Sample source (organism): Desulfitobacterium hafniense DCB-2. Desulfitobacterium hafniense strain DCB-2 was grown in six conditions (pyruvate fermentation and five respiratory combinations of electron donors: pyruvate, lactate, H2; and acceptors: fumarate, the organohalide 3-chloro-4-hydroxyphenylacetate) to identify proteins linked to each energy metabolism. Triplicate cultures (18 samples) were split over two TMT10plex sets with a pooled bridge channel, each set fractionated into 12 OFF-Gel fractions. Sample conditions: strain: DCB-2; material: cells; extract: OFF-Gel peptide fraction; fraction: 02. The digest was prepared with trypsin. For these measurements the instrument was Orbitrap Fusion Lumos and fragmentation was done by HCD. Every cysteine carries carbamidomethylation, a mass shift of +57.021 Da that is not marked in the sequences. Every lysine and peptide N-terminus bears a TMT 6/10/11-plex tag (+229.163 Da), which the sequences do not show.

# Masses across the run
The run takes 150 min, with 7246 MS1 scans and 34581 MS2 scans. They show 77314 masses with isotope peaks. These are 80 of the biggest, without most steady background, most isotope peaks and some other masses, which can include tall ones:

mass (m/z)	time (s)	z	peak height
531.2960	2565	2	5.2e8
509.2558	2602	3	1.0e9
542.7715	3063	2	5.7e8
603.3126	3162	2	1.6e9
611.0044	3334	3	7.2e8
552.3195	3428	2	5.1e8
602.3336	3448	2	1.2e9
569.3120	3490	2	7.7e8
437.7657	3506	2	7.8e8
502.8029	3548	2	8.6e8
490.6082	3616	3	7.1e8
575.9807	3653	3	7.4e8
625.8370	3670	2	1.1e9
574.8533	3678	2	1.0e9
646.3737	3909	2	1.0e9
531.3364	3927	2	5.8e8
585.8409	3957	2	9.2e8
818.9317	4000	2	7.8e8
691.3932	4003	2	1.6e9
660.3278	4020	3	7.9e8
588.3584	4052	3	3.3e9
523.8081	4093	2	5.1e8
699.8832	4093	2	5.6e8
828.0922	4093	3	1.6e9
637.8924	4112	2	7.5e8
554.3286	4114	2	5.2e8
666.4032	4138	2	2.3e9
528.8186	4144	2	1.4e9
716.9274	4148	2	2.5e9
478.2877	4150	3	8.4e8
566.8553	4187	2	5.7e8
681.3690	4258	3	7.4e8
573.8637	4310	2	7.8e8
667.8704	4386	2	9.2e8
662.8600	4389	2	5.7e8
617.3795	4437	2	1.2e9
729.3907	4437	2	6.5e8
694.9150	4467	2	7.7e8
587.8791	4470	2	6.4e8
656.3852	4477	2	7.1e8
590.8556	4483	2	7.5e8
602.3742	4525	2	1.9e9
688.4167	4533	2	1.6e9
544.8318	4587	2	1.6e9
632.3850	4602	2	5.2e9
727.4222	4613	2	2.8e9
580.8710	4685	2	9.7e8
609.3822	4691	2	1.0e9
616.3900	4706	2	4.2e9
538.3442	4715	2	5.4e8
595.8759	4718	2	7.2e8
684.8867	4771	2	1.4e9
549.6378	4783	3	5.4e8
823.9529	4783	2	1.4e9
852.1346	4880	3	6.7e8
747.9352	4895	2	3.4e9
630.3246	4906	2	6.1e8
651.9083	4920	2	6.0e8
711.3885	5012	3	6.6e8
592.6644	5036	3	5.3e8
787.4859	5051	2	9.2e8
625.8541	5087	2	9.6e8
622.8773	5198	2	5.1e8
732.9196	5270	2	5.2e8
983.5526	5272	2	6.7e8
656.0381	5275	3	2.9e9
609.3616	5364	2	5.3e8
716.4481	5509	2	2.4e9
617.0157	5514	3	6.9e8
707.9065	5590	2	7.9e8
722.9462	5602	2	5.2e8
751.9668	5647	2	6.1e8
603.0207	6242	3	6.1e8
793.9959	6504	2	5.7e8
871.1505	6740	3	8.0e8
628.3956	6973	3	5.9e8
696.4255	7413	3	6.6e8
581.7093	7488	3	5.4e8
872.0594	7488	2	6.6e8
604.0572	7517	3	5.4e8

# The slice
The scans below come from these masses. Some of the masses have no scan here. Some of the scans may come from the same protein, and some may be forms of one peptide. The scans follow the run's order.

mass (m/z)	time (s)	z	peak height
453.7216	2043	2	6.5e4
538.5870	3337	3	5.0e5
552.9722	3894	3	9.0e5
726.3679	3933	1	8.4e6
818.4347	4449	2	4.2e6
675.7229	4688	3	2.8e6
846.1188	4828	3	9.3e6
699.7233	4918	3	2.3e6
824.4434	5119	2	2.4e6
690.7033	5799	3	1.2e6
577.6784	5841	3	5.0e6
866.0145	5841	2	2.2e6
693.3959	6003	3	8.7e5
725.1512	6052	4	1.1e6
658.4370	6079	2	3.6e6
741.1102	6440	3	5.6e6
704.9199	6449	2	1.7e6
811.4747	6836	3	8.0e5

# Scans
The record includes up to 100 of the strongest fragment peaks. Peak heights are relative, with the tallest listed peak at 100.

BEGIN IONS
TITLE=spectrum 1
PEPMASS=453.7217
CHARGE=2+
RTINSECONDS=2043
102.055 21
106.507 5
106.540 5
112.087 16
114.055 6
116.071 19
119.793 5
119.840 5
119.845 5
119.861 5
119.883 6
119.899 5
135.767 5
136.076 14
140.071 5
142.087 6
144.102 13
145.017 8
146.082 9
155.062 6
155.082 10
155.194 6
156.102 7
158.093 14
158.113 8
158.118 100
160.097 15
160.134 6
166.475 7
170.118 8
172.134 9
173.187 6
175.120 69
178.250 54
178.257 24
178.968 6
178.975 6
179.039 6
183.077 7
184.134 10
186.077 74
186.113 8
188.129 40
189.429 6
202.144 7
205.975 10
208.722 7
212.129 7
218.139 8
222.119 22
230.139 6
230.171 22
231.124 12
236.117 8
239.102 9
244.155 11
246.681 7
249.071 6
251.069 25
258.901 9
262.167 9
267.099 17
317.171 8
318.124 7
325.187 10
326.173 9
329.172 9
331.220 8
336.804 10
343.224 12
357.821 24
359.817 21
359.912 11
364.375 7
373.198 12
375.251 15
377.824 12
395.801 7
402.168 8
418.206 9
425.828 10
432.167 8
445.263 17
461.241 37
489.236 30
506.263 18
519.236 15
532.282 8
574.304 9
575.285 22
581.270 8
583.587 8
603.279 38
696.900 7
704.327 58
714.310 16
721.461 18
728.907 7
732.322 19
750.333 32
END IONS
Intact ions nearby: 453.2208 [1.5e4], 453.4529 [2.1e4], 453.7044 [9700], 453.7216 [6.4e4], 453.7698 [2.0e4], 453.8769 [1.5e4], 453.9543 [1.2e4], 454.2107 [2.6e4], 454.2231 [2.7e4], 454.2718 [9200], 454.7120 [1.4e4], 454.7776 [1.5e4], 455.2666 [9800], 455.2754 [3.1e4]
Peak identities: no ion series assigned
Matches: unknown

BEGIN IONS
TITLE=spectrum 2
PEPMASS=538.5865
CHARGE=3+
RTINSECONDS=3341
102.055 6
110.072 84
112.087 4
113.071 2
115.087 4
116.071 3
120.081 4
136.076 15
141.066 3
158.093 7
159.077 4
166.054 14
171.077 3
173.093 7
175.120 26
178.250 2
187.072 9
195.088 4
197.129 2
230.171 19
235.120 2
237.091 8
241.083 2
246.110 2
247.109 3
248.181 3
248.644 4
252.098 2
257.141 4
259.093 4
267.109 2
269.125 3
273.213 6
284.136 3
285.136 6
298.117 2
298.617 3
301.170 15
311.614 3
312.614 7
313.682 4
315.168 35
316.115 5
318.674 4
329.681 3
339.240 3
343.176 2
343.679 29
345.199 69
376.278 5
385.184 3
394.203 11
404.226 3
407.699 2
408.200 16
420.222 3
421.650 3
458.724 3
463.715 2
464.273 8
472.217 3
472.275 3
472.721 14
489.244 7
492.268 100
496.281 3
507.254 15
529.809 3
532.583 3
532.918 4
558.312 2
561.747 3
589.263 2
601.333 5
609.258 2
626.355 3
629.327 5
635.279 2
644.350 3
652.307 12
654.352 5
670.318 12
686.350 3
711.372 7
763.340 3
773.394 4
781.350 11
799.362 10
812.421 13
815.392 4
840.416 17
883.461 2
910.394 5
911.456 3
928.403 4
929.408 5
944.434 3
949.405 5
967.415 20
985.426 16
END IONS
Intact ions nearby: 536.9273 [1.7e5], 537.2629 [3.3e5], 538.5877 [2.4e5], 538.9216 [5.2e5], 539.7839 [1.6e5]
Peak identities: no ion series assigned
Matches: unknown

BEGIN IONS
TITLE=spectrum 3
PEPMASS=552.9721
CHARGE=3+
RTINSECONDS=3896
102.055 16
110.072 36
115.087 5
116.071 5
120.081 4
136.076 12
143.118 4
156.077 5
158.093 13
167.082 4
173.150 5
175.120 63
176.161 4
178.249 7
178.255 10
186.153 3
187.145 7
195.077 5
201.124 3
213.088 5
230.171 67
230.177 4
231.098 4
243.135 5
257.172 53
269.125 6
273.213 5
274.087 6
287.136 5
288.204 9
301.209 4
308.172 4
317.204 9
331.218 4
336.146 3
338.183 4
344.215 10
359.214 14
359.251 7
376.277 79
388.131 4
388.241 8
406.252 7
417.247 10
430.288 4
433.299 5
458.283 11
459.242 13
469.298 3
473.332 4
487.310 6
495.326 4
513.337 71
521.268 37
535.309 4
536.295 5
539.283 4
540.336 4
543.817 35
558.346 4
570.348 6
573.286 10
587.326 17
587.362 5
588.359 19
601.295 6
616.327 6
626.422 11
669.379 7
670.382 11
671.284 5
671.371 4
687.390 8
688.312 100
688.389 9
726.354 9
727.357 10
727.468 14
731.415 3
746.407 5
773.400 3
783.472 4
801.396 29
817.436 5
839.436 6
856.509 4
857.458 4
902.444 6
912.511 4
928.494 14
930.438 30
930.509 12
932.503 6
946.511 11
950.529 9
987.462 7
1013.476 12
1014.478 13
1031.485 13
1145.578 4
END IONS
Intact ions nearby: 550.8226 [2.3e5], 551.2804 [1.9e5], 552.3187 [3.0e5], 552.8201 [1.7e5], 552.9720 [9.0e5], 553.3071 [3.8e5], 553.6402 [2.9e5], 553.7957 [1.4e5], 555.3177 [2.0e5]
Peak identities: 376.277 [y1], 513.337 [y2], 257.172 [y2^2], 626.422 [y3], 727.468 [y4], 856.509 [y5], 344.215 [b1], 459.242 [b2], 573.286 [b3], 688.312 [b4], 801.396 [b5], 930.438 [b6], 1031.485 [b7], 359.251 [y1-NH3], 495.326 [y2-H2O], 671.284 [b4-NH3], 1013.476 [b7-H2O], 773.400 [a5], 902.444 [a6], 213.088 [internal-ET-H2O], 231.098 [internal-ET], 243.135 [internal-LE], 102.055 [imm(E)], 110.072 [imm(H)], 230.171 [whole tag], 1014.478 [b7-H2O M+1]
Matches:
#1 NDNDLETIHK, almost certain

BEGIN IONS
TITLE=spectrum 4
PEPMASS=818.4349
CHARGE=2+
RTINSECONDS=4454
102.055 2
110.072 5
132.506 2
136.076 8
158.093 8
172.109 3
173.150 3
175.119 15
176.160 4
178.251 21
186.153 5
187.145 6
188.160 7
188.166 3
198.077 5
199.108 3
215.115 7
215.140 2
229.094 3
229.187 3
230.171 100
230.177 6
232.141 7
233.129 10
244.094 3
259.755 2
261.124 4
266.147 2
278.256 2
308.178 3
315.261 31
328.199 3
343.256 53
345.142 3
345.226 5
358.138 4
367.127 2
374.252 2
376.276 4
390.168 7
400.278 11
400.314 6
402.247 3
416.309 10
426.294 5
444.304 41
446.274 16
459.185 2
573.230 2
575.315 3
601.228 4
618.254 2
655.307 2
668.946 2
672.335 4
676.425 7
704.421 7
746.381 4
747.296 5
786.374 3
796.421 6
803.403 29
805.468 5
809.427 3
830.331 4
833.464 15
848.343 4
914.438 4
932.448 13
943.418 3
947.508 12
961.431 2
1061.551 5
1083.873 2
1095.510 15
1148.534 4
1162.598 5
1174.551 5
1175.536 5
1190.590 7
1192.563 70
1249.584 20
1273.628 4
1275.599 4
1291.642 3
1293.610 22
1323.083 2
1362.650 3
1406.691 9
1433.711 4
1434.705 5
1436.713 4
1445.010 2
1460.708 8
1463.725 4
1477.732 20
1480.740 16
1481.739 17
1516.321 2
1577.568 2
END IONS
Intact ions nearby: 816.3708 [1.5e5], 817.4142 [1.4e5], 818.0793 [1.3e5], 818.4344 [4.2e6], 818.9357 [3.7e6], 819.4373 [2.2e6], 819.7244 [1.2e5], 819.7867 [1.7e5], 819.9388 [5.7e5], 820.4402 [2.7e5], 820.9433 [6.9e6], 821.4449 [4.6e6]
Peak identities: 175.119 [y1], 232.141 [y2], 345.226 [y3], 446.274 [y4], 575.315 [y5], 746.381 [y7], 803.403 [y8], 932.448 [y9], 1095.510 [y10], 1192.563 [y11], 1293.610 [y12], 343.256 [b1], 444.304 [b2], 704.421 [b4], 833.464 [b5], 947.508 [b7], 1061.551 [b8], 1190.590 [b9], 1291.642 [b10], 158.093 [y1-NH3], 215.115 [y2-NH3], 328.199 [y3-NH3], 672.335 [y6-NH3], 786.374 [y8-NH3], 914.438 [y9-H2O], 1174.551 [y11-H2O], 1175.536 [y11-NH3], 1275.599 [y12-H2O], 426.294 [b2-H2O], 1273.628 [b10-H2O], 315.261 [a1], 416.309 [a2], 676.425 [a4], 805.468 [a5], 1162.598 [a9], 809.427 [parent-H2O^2], 187.145 [internal-TI-CO], 199.108 [internal-TP], 215.140 [internal-TI], 229.094 [internal-GGN], 233.129 [internal-PY-CO], 244.094 [internal-NQ(deam)], 261.124 [internal-PY], 345.142 [internal-NQ(deam)T], 358.138 [internal-EGGN], 390.168 [internal-PYE], 618.254 [internal-PYEGGN], 102.055 [imm(E)], 136.076 [imm(Y)], 230.171 [whole tag]
Matches:
#1 LTPYEGGNQ(deam)TIGR, almost certain

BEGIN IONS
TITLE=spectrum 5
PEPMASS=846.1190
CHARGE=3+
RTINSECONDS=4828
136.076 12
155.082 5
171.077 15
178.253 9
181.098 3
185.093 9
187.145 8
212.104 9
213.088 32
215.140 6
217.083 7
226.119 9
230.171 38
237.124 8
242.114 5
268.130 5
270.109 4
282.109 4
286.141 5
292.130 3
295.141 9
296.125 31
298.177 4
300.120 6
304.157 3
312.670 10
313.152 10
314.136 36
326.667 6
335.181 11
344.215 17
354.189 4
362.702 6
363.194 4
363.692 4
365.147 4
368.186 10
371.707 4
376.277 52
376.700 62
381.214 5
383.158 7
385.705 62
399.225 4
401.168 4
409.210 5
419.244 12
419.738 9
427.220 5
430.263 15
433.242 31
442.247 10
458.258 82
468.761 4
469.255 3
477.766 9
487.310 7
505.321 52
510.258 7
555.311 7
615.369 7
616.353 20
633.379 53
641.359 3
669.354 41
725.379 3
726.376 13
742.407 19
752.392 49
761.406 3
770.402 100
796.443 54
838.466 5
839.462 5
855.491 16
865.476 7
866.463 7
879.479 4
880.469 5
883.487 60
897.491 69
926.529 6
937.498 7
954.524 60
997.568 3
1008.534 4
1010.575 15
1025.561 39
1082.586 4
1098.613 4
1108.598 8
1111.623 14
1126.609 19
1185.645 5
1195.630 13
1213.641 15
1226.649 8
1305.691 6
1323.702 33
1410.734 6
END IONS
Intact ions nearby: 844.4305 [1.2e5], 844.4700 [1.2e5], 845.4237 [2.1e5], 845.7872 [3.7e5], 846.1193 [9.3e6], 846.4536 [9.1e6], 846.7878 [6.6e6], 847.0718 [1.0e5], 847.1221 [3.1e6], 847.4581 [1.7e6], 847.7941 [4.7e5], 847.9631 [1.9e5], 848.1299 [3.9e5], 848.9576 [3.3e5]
Peak identities: 376.277 [y1], 505.321 [y2], 633.379 [y3], 796.443 [y4], 897.491 [y5], 1010.575 [y6], 1111.623 [y7], 1226.649 [y8], 1323.702 [y9], 1410.734 [y10], 344.215 [b1], 458.258 [b2], 555.311 [b3], 669.354 [b4], 770.402 [b5], 883.487 [b6], 954.524 [b7], 1025.561 [b8], 1126.609 [b9], 1213.641 [b10], 487.310 [y2-H2O], 615.369 [y3-H2O], 616.353 [y3-NH3], 879.479 [y5-H2O], 880.469 [y5-NH3], 1305.691 [y9-H2O], 752.392 [b5-H2O], 865.476 [b6-H2O], 866.463 [b6-NH3], 937.498 [b7-NH3], 1008.534 [b8-NH3], 1108.598 [b9-H2O], 1195.630 [b10-H2O], 430.263 [a2], 641.359 [a4], 742.407 [a5], 855.491 [a6], 926.529 [a7], 997.568 [a8], 1098.613 [a9], 1185.645 [a10], 185.093 [internal-SP], 187.145 [internal-TL-CO], 212.104 [internal-NP], 213.088 [internal-PD], 215.140 [internal-TL], 217.083 [internal-DT], 268.130 [internal-TSP-H2O], 282.109 [internal-SPD-H2O], 286.141 [internal-TSP], 292.130 [internal-YQ], 295.141 [internal-PNT-H2O], 296.125 [internal-PDT-H2O], 300.120 [internal-SPD], 313.152 [internal-PNT], 314.136 [internal-PDT], 401.168 [internal-TSPD], 427.220 [internal-PDTL], 136.076 [imm(Y)], 230.171 [whole tag]
Matches:
#1 NNPNTLAATSPDTLTYQEK, almost certain

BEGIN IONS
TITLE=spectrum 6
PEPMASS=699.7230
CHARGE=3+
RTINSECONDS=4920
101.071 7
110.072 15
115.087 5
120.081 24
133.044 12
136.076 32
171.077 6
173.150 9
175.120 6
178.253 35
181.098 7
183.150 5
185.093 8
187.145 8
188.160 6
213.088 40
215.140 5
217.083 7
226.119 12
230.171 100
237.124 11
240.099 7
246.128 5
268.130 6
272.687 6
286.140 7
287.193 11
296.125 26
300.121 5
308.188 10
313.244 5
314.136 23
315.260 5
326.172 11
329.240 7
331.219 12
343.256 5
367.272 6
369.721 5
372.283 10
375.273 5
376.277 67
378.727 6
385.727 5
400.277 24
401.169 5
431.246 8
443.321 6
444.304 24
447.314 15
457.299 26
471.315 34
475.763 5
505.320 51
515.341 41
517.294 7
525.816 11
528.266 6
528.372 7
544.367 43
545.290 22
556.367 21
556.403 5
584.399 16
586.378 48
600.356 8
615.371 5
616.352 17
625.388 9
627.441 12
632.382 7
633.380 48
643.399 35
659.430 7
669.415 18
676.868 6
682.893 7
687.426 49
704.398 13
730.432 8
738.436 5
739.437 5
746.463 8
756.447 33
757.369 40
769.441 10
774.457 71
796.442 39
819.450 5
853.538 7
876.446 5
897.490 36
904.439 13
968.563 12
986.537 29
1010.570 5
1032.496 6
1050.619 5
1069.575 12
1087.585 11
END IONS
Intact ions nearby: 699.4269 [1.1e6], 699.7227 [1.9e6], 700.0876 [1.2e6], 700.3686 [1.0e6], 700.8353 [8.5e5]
Against scan 5, this peptide measures about 439.19 Da lighter. Shared peaks include scan 5's y1, y2, y3, y4, y5 and y6. Moved by the same mass: scan 5's b5 to 331.219 (b1 here), b6 to 444.304 (b2 here), b7 to 515.341 (b3 here), b8 to 586.378 (b4 here), b9 to 687.426 (b5 here).
Peak identities: 376.277 [y1], 505.320 [y2], 633.380 [y3], 796.442 [y4], 897.490 [y5], 1010.570 [y6], 331.219 [b1], 444.304 [b2], 515.341 [b3], 586.378 [b4], 687.426 [b5], 774.457 [b6], 986.537 [b8], 1087.585 [b9], 615.371 [y3-H2O], 616.352 [y3-NH3], 308.188 [y3-H2O^2], 669.415 [b5-H2O], 756.447 [b6-H2O], 1069.575 [b9-H2O], 659.430 [a5], 746.463 [a6], 185.093 [internal-SP], 187.145 [internal-TL-CO], 213.088 [internal-PD], 215.140 [internal-TL], 217.083 [internal-DT], 268.130 [internal-TSP-H2O], 286.140 [internal-TSP], 296.125 [internal-PDT-H2O], 300.121 [internal-SPD], 314.136 [internal-PDT], 401.169 [internal-TSPD], 528.266 [internal-PDTLT], 101.071 [imm(Q)], 136.076 [imm(Y)], 230.171 [whole tag]
Matches:
#1 TLAATSPDTLTYQEK, almost certain

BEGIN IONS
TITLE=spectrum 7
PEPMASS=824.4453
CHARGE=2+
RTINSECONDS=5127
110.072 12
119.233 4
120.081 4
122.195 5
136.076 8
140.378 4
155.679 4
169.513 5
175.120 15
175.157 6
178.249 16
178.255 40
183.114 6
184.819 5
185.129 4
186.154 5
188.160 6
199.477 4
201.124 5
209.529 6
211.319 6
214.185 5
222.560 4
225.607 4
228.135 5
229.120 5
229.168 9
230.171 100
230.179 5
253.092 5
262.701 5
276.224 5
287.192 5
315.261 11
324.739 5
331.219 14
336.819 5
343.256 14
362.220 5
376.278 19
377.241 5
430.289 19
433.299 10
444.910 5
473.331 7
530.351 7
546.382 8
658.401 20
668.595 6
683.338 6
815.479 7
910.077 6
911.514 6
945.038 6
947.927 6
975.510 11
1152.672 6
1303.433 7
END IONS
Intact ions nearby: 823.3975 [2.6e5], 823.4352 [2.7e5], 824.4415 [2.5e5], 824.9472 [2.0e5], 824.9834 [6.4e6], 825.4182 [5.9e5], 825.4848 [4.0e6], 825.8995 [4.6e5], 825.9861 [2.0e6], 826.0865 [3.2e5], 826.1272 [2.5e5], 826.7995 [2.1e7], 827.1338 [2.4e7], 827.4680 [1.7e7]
Peak identities: no ion series assigned
Matches: not identified

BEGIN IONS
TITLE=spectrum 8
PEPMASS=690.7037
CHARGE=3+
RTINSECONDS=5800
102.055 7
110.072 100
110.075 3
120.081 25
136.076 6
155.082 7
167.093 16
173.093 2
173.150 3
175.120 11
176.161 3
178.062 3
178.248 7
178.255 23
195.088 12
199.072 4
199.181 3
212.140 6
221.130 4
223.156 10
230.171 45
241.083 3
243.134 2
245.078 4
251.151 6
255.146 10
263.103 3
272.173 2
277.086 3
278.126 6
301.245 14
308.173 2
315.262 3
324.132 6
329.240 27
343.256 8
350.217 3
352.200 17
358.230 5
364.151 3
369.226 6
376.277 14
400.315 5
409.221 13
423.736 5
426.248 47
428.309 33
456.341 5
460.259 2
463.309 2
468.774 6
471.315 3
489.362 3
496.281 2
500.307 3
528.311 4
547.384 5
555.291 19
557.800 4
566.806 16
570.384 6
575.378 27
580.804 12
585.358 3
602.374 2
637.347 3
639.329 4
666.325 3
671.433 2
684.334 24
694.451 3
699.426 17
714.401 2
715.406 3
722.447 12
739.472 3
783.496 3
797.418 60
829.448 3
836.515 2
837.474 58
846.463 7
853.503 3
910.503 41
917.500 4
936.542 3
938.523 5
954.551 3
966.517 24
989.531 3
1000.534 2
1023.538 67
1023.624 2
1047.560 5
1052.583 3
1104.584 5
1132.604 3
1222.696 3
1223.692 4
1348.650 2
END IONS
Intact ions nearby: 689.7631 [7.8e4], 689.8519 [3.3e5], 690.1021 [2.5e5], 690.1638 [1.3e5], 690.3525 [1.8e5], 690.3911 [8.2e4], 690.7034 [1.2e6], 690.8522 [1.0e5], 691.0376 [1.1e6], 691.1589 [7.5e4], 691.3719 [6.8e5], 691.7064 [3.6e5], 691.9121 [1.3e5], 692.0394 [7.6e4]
Peak identities: 175.120 [y1], 272.173 [y2], 369.226 [y3], 426.248 [y4], 555.291 [y5], 684.334 [y6], 797.418 [y7], 910.503 [y8], 1047.560 [y9], 1104.584 [y10], 1348.650 [y12], 329.240 [b1], 428.309 [b2], 575.378 [b3], 722.447 [b4], 837.474 [b5], 966.517 [b6], 1023.538 [b7], 580.804 [b8^2], 637.347 [b9^2], 255.146 [y2-NH3], 352.200 [y3-NH3], 409.221 [y4-NH3], 666.325 [y6-H2O], 301.245 [a1], 400.315 [a2], 547.384 [a3], 694.451 [a4], 938.523 [a6], 155.082 [internal-GP], 167.093 [internal-GH-CO], 195.088 [internal-GH], 223.156 [internal-HI-CO], 243.134 [internal-IE], 245.078 [internal-DE], 251.151 [internal-HI], 263.103 [internal-FD], 308.173 [internal-GHI], 324.132 [internal-EGH], 102.055 [imm(E)], 110.072 [imm(H)], 120.081 [imm(F)], 230.171 [whole tag]
Matches:
#1 VVFFDEGHIIEEGPPR, almost certain

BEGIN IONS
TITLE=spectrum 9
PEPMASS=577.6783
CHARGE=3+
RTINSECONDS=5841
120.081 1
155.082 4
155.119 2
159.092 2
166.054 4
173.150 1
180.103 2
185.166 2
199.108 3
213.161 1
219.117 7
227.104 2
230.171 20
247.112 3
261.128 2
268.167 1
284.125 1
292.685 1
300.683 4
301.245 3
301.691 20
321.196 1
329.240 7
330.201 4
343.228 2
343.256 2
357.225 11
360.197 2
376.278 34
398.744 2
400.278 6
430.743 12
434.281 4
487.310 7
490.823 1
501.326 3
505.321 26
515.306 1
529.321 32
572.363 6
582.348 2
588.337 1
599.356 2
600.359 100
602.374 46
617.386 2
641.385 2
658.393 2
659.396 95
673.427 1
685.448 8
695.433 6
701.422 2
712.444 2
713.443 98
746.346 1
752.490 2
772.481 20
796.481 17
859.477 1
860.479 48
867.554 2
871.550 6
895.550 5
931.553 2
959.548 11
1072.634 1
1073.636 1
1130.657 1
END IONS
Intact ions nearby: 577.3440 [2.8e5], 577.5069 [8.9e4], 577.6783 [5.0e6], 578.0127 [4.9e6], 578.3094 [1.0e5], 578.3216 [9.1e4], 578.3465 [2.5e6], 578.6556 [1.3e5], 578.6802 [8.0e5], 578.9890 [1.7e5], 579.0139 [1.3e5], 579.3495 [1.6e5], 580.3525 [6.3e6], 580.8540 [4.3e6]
Peak identities: 376.278 [y1], 505.321 [y2], 602.374 [y3], 301.691 [y3^2], 659.396 [y4], 330.201 [y4^2], 772.481 [y5], 871.550 [y6], 329.240 [b1], 400.278 [b2], 529.321 [b3], 600.359 [b4], 713.443 [b5], 860.479 [b6], 959.548 [b7], 1072.634 [b8], 487.310 [y2-H2O], 292.685 [y3-H2O^2], 641.385 [y4-H2O], 321.196 [y4-H2O^2], 582.348 [b4-H2O], 695.433 [b5-H2O], 796.481 [b6-CH4SO], 895.550 [b7-CH4SO], 301.245 [a1], 501.326 [a3], 572.363 [a4], 685.448 [a5], 931.553 [a7], 155.082 [internal-GP], 185.166 [internal-VL-CO], 199.108 [internal-PE-CO], 213.161 [internal-VL], 219.117 [internal-M(ox)V-CO], 227.104 [internal-PE], 247.112 [internal-M(ox)V], 261.128 [internal-IM(ox)], 268.167 [internal-LGP], 284.125 [internal-GPE], 360.197 [internal-IM(ox)V], 230.171 [whole tag], 1073.636 [b8 M+1]
Matches:
#1 VAEAIM(ox)VLGPEK, almost certain

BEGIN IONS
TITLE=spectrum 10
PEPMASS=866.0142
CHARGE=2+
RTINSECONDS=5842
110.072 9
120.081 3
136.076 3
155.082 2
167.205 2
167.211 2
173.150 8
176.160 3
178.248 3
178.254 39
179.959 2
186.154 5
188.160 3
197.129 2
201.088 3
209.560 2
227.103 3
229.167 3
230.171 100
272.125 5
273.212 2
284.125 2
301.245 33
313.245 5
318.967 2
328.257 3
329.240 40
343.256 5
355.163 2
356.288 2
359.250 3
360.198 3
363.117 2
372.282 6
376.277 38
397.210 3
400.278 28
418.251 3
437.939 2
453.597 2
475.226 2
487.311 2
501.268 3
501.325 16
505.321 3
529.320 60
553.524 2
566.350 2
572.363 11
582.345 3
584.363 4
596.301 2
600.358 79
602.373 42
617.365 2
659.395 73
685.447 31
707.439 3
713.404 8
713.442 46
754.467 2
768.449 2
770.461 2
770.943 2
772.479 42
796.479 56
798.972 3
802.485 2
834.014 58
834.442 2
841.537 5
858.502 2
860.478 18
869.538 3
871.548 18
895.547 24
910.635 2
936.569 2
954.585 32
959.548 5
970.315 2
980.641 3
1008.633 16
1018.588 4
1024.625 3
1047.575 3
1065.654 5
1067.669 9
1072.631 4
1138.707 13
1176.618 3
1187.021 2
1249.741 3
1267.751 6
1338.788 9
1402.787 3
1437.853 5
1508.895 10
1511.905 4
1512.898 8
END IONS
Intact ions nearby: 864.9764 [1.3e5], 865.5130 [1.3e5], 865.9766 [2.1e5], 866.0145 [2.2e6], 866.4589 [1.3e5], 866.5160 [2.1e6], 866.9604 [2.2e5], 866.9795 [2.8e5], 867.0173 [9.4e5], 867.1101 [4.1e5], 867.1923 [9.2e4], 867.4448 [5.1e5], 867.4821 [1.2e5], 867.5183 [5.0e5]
The same neutral mass as scan 9, at another charge and at about the same time. Shared peaks include that scan's b7, b8, y1, y2, y3, y4, y5 and y6.
Peak identities: 376.277 [y1], 505.321 [y2], 602.373 [y3], 659.395 [y4], 772.479 [y5], 871.548 [y6], 1018.588 [y7], 1402.787 [y11], 329.240 [b1], 400.278 [b2], 529.320 [b3], 600.358 [b4], 713.442 [b5], 860.478 [b6], 959.548 [b7], 1072.631 [b8], 359.250 [y1-NH3], 487.311 [y2-H2O], 584.363 [y3-H2O], 754.467 [y5-H2O], 954.585 [y7-CH4SO], 1067.669 [y8-CH4SO], 1138.707 [y9-CH4SO], 1267.751 [y10-CH4SO], 1338.788 [y11-CH4SO], 582.345 [b4-H2O], 796.479 [b6-CH4SO], 895.547 [b7-CH4SO], 1008.633 [b8-CH4SO], 1065.654 [b9-CH4SO], 301.245 [a1], 372.282 [a2], 501.325 [a3], 572.363 [a4], 685.447 [a5], 834.014 [parent-CH4SO^2], 155.082 [internal-GP], 201.088 [internal-AE], 227.103 [internal-PE], 272.125 [internal-AEA], 284.125 [internal-GPE], 360.198 [internal-IM(ox)V], 397.210 [internal-LGPE], 230.171 [whole tag]
Matches:
#1 VAEAIM(ox)VLGPEK, almost certain

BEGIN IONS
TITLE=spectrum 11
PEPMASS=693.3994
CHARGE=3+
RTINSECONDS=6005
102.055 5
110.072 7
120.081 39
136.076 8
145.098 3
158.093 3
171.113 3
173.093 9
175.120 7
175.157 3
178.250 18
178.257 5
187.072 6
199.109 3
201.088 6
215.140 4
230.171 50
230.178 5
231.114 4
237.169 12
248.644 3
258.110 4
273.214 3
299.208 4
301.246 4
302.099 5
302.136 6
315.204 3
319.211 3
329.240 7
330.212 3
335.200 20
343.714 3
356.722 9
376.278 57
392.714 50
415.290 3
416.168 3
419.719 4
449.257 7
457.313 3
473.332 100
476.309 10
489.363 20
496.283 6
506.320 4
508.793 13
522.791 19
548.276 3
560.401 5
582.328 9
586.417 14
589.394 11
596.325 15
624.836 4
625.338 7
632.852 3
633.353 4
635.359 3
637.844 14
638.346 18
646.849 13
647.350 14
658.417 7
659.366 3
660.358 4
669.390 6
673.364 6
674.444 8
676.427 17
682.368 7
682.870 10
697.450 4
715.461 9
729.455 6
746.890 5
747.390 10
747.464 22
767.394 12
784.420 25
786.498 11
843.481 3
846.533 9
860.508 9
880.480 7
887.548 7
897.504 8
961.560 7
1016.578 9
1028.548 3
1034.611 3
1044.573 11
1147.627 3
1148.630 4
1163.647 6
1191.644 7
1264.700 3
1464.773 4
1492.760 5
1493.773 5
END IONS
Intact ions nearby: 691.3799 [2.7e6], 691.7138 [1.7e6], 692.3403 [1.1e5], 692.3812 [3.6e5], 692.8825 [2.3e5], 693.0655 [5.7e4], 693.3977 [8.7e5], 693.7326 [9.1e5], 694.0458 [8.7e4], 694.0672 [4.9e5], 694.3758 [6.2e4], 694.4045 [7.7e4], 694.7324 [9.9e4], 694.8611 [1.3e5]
Peak identities: 376.278 [y1], 473.332 [y2], 237.169 [y2^2], 586.417 [y3], 715.461 [y4], 786.498 [y5], 887.548 [y6], 1034.611 [y7], 457.313 [b2], 669.390 [b4], 335.200 [b4^2], 784.420 [b5], 392.714 [b5^2], 897.504 [b6], 449.257 [b6^2], 1044.573 [b7], 522.791 [b7^2], 1191.644 [b8], 596.325 [b8^2], 646.849 [b9^2], 682.368 [b10^2], 1492.760 [b11], 746.890 [b11^2], 697.450 [y4-H2O], 767.394 [b5-NH3], 880.480 [b6-NH3], 637.844 [b9-H2O^2], 673.364 [b10-H2O^2], 273.214 [a1], 1016.578 [a7], 1163.647 [a8], 1464.773 [a11], 145.098 [internal-TA-CO], 173.093 [internal-TA], 201.088 [internal-AE], 302.136 [internal-TAE], 102.055 [imm(E)], 120.081 [imm(F)], 230.171 [whole tag], 638.346 [b9-H2O^2 M+1], 647.350 [b9^2 M+1], 682.870 [b10^2 M+1], 1493.773 [b11 M+1]
Matches:
#1 ARPDDIFFTAELPK, almost certain

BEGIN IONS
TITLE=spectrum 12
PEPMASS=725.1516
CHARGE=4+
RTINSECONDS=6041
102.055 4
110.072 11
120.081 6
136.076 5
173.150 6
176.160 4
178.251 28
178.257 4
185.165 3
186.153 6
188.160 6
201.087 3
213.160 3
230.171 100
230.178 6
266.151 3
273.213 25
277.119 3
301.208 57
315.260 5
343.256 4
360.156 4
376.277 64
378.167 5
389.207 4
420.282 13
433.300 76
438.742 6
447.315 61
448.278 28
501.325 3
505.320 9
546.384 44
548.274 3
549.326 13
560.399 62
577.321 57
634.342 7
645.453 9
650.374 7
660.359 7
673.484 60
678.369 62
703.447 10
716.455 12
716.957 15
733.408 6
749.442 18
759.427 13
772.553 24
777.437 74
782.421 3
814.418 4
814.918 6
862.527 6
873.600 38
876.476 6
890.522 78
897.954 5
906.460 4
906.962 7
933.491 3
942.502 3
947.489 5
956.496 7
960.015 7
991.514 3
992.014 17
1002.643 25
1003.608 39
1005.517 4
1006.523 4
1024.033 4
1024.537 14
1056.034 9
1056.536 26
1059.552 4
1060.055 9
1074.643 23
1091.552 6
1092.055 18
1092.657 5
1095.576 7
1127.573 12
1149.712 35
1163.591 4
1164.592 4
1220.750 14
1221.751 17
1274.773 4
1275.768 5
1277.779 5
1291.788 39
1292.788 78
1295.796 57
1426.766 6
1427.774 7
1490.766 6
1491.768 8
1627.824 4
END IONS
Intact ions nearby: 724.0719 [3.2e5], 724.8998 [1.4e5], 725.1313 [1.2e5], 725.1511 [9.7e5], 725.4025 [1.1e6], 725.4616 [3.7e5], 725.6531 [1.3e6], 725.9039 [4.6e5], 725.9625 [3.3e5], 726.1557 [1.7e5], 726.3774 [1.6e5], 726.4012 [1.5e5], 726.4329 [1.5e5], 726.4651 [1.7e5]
Peak identities: 376.277 [y1], 433.300 [y2], 546.384 [y3], 645.453 [y4], 343.256 [b1], 501.325 [b3], 876.476 [b6], 1005.517 [b7], 1163.591 [b9], 1490.766 [b12], 1627.824 [b13], 814.418 [b13^2], 906.460 [b15^2], 991.514 [b17^2], 1056.034 [b18^2], 1091.552 [b19^2], 1426.766 [b12-CH4SO], 315.260 [a1], 102.055 [imm(E)], 110.072 [imm(H)], 230.171 [whole tag], 814.918 [b13^2 M+1], 906.962 [b15^2 M+1], 1006.523 [b7 M+1], 1164.592 [b9 M+1], 1427.774 [b12-CH4SO M+1], 1491.768 [b12 M+1]
Matches:
#1 IGTM(ox)EVESALVDHPSVAEAAVIGK, almost certain
Probable co-eluting peptide: AFETVILAK, 2+, precursor 725.46. Ions: 447.315 [y2], 448.278 [b2], 560.399 [y3], 577.321 [b3], 673.484 [y4], 678.369 [b4], 772.553 [y5], 777.437 [b5], 873.600 [y6], 890.522 [b6], 1002.643 [y7], 1003.608 [b7], 1074.643 [b8], 1149.712 [y8]

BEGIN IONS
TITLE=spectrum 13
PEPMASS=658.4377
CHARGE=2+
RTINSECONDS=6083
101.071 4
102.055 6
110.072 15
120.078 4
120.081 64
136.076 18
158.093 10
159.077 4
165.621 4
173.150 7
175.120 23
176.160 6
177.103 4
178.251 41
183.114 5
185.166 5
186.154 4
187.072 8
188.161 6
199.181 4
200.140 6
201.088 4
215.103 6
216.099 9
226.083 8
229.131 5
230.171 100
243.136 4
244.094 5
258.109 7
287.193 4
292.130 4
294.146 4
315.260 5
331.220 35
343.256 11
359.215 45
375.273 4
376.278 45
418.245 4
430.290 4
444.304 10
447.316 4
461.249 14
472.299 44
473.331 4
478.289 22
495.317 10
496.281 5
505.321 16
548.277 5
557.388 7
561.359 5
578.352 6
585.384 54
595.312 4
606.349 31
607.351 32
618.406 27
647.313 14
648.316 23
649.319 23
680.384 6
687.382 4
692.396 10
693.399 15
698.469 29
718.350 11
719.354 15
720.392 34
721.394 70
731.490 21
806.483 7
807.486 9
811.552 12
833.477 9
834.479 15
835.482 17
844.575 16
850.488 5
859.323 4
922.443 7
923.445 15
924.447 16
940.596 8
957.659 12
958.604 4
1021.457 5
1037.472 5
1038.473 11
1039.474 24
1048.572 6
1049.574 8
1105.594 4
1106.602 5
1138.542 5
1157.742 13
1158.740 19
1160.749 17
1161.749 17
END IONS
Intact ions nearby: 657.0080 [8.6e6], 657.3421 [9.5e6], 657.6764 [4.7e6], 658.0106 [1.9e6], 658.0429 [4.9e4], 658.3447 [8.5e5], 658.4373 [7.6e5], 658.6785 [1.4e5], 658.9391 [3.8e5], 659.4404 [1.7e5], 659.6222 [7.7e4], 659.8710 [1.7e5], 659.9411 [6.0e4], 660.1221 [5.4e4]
Peak identities: 376.278 [y1], 505.321 [y2], 618.406 [y3], 731.490 [y4], 844.575 [y5], 957.659 [y6], 359.215 [b1], 472.299 [b2], 585.384 [b3], 698.469 [b4], 811.552 [b5], 940.596 [b6], 331.220 [a1], 444.304 [a2], 557.388 [a3], 102.055 [imm(E)], 230.171 [whole tag]
Matches:
#1 ELLILEK, almost certain

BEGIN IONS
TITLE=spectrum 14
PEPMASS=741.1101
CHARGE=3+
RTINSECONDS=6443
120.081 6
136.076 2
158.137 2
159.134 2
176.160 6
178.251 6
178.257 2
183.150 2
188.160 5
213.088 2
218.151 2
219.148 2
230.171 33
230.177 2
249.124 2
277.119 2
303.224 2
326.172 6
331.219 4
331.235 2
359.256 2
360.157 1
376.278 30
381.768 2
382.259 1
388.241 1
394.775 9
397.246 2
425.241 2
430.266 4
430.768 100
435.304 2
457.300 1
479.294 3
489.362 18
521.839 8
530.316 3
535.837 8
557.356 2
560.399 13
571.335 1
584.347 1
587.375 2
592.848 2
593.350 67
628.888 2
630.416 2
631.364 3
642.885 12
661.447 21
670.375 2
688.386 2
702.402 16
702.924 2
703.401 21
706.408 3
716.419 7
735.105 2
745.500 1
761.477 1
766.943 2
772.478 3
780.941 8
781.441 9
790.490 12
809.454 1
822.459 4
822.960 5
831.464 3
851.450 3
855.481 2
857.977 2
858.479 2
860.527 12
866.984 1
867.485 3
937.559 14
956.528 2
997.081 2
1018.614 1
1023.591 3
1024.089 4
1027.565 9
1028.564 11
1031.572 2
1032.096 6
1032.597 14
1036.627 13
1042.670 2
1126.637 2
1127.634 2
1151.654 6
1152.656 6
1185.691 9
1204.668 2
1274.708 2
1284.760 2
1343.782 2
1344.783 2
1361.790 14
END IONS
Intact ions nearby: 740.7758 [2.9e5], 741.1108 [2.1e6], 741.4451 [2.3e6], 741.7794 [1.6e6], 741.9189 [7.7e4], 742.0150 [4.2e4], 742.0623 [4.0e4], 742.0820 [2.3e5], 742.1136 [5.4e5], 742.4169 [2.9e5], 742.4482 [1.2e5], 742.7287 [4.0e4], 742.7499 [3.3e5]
Peak identities: 376.278 [y1], 489.362 [y2], 560.399 [y3], 661.447 [y4], 790.490 [y5], 937.559 [y6], 1036.627 [y7], 1151.654 [y8], 1361.790 [y10], 331.219 [b1], 388.241 [b2], 745.500 [b3], 860.527 [b4], 430.768 [b4^2], 479.294 [b5^2], 535.837 [b6^2], 1185.691 [b7], 593.350 [b7^2], 1284.760 [b8], 642.885 [b8^2], 716.419 [b9^2], 780.941 [b10^2], 831.464 [b11^2], 866.984 [b12^2], 772.478 [y5-H2O], 1018.614 [y7-H2O], 1343.782 [y10-H2O], 584.347 [b7-H2O^2], 822.459 [b11-H2O^2], 857.977 [b12-H2O^2], 303.224 [a1], 735.105 [parent-H2O^3], 213.088 [internal-DP], 249.124 [internal-FE-CO], 277.119 [internal-FE], 326.172 [internal-DPI], 425.241 [internal-PIDV], 530.316 [internal-GKD], 120.081 [imm(F)], 230.171 [whole tag], 781.441 [b10^2 M+1], 822.960 [b11-H2O^2 M+1], 858.479 [b12-H2O^2 M+1], 867.485 [b12^2 M+1], 1152.656 [y8 M+1], 1344.783 [y10-H2O M+1]
Matches:
#1 TGKDPIDVFETALK, more likely than not

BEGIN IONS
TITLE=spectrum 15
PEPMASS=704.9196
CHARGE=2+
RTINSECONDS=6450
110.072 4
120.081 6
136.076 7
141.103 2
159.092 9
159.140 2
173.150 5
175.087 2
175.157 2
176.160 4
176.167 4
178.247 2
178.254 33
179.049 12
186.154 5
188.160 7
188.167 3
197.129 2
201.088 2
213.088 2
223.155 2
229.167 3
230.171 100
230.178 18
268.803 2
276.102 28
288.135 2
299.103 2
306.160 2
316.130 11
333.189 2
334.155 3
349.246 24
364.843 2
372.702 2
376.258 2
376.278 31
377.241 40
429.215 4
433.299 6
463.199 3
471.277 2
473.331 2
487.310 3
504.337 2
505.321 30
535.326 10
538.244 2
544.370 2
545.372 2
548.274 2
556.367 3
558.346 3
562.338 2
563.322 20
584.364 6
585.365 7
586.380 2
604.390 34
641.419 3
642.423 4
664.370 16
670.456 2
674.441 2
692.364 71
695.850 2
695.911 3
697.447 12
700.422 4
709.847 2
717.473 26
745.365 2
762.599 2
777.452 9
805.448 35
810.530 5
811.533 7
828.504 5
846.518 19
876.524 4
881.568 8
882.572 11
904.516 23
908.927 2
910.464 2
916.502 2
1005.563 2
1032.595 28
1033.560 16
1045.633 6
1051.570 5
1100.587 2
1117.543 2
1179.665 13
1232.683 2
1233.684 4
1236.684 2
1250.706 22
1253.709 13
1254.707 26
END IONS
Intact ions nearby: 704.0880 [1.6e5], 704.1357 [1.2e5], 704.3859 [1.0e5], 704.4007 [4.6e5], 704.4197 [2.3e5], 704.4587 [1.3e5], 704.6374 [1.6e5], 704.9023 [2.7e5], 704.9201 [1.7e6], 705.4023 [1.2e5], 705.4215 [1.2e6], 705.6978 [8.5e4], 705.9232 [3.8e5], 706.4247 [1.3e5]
Peak identities: 376.278 [y1], 505.321 [y2], 604.390 [y3], 717.473 [y4], 846.518 [y5], 1032.595 [y6], 377.241 [b1], 563.322 [b2], 692.364 [b3], 805.448 [b4], 904.516 [b5], 1033.560 [b6], 487.310 [y2-H2O], 586.380 [y3-H2O], 828.504 [y5-H2O], 349.246 [a1], 535.326 [a2], 664.370 [a3], 777.452 [a4], 876.524 [a5], 1005.563 [a6], 695.911 [parent-H2O^2], 288.135 [internal-WE-CO], 316.130 [internal-WE], 429.215 [internal-WEI], 120.081 [imm(F)], 159.092 [imm(W)], 230.171 [whole tag]
Matches:
#1 FWEIVEK, almost certain

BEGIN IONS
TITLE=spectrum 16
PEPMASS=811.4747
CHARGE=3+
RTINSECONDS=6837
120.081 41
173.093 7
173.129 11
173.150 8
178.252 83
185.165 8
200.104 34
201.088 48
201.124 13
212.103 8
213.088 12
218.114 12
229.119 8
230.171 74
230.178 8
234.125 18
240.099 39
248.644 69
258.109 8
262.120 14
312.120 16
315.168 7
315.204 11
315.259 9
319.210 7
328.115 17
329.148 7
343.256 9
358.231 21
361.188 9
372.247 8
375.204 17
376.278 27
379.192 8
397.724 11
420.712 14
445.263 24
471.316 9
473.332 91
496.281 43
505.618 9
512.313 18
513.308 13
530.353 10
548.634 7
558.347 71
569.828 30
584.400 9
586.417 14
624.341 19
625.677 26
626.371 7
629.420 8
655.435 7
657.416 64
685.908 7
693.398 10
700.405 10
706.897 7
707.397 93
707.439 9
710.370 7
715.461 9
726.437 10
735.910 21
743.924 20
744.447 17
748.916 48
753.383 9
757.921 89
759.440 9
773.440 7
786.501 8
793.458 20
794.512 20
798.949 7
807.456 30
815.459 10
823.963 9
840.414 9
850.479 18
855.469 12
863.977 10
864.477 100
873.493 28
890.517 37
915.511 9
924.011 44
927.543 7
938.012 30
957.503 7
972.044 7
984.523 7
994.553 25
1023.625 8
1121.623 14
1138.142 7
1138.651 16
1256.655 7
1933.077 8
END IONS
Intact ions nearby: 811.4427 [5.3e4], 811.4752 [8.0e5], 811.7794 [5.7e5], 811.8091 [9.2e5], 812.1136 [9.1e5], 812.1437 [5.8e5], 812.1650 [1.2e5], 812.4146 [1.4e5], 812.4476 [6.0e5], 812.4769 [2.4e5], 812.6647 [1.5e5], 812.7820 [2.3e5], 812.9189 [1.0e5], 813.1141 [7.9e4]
Against scan 11, the neutral mass is about 354.23 Da heavier. Shared peaks include that scan's y1, y2, y3, y4 and y5. Shifted by that mass, divided by the ion's charge: scan 11's b4 to 1023.625 (b8 here), b4^2 to 512.313 (b8^2 here), b5 to 1138.651 (b9 here), b5^2 to 569.828 (b9^2 here), b6^2 to 626.371 (b10^2 here).
Peak identities: 376.278 [y1], 473.332 [y2], 586.417 [y3], 715.461 [y4], 358.231 [y4^2], 786.501 [y5], 343.256 [b1], 471.316 [b3], 584.400 [b4], 655.435 [b5], 1023.625 [b8], 512.313 [b8^2], 1138.651 [b9], 569.828 [b9^2], 626.371 [b10^2], 773.440 [b12^2], 823.963 [b13^2], 924.011 [b15^2], 794.512 [b6-NH3], 1121.623 [b9-NH3], 815.459 [b13-NH3^2], 850.479 [b14-H2O^2], 315.259 [a1], 328.115 [internal-PDD], 120.081 [imm(F)], 230.171 [whole tag]
Matches:
#1 IGALARPDDIFFTAELPK, almost certain

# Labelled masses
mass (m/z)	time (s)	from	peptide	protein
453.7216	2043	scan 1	no label	-
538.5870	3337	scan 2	no label	-
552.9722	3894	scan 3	NDNDLETIHK	Putative cell wall binding repeat 2-containing protein (B8FWK9)
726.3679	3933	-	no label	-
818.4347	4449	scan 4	LTPYEGGNQ(deam)TIGR	nuoA
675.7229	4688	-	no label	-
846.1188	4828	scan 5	NNPNTLAATSPDTLTYQEK	Putative cell wall binding repeat 2-containing protein (B8FWK9)
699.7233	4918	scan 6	TLAATSPDTLTYQEK	Putative cell wall binding repeat 2-containing protein (B8FWK9)
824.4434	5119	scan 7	no label	-
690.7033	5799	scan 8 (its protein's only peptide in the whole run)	VVFFDEGHIIEEGPPR	Ectoine/hydroxyectoine ABC transporter, ATP-binding protein (B8FW27) (rests on one peptide)
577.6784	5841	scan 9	VAEAIM(ox)VLGPEK	Putative cell wall binding repeat 2-containing protein (B8FWK9)
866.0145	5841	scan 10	VAEAIM(ox)VLGPEK	Putative cell wall binding repeat 2-containing protein (B8FWK9)
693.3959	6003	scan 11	ARPDDIFFTAELPK	acsA
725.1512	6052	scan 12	IGTM(ox)EVESALVDHPSVAEAAVIGK	acsA
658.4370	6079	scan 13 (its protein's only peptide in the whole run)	ELLILEK	DUF2812 domain-containing protein (B8FUA5) (rests on one peptide)
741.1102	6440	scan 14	TGKDPIDVFETALK (uncertain)	-
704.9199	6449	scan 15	FWEIVEK	acsA
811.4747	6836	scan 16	IGALARPDDIFFTAELPK	acsA

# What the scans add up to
- Scans 3, 5, 6, 9 and 10: 4 peptides of Putative cell wall binding repeat 2-containing protein (Dhaf_4506, B8FWK9). These scans cover residues 108-117, 168-186 and 357-368 of its 619 residues.
- Scans 11, 12, 15 and 16: 4 peptides of Acetyl-coenzyme A synthetase (acsA, B8FTY5). These scans cover residues 340-346, 525-548 and 585-602 of its 643 residues.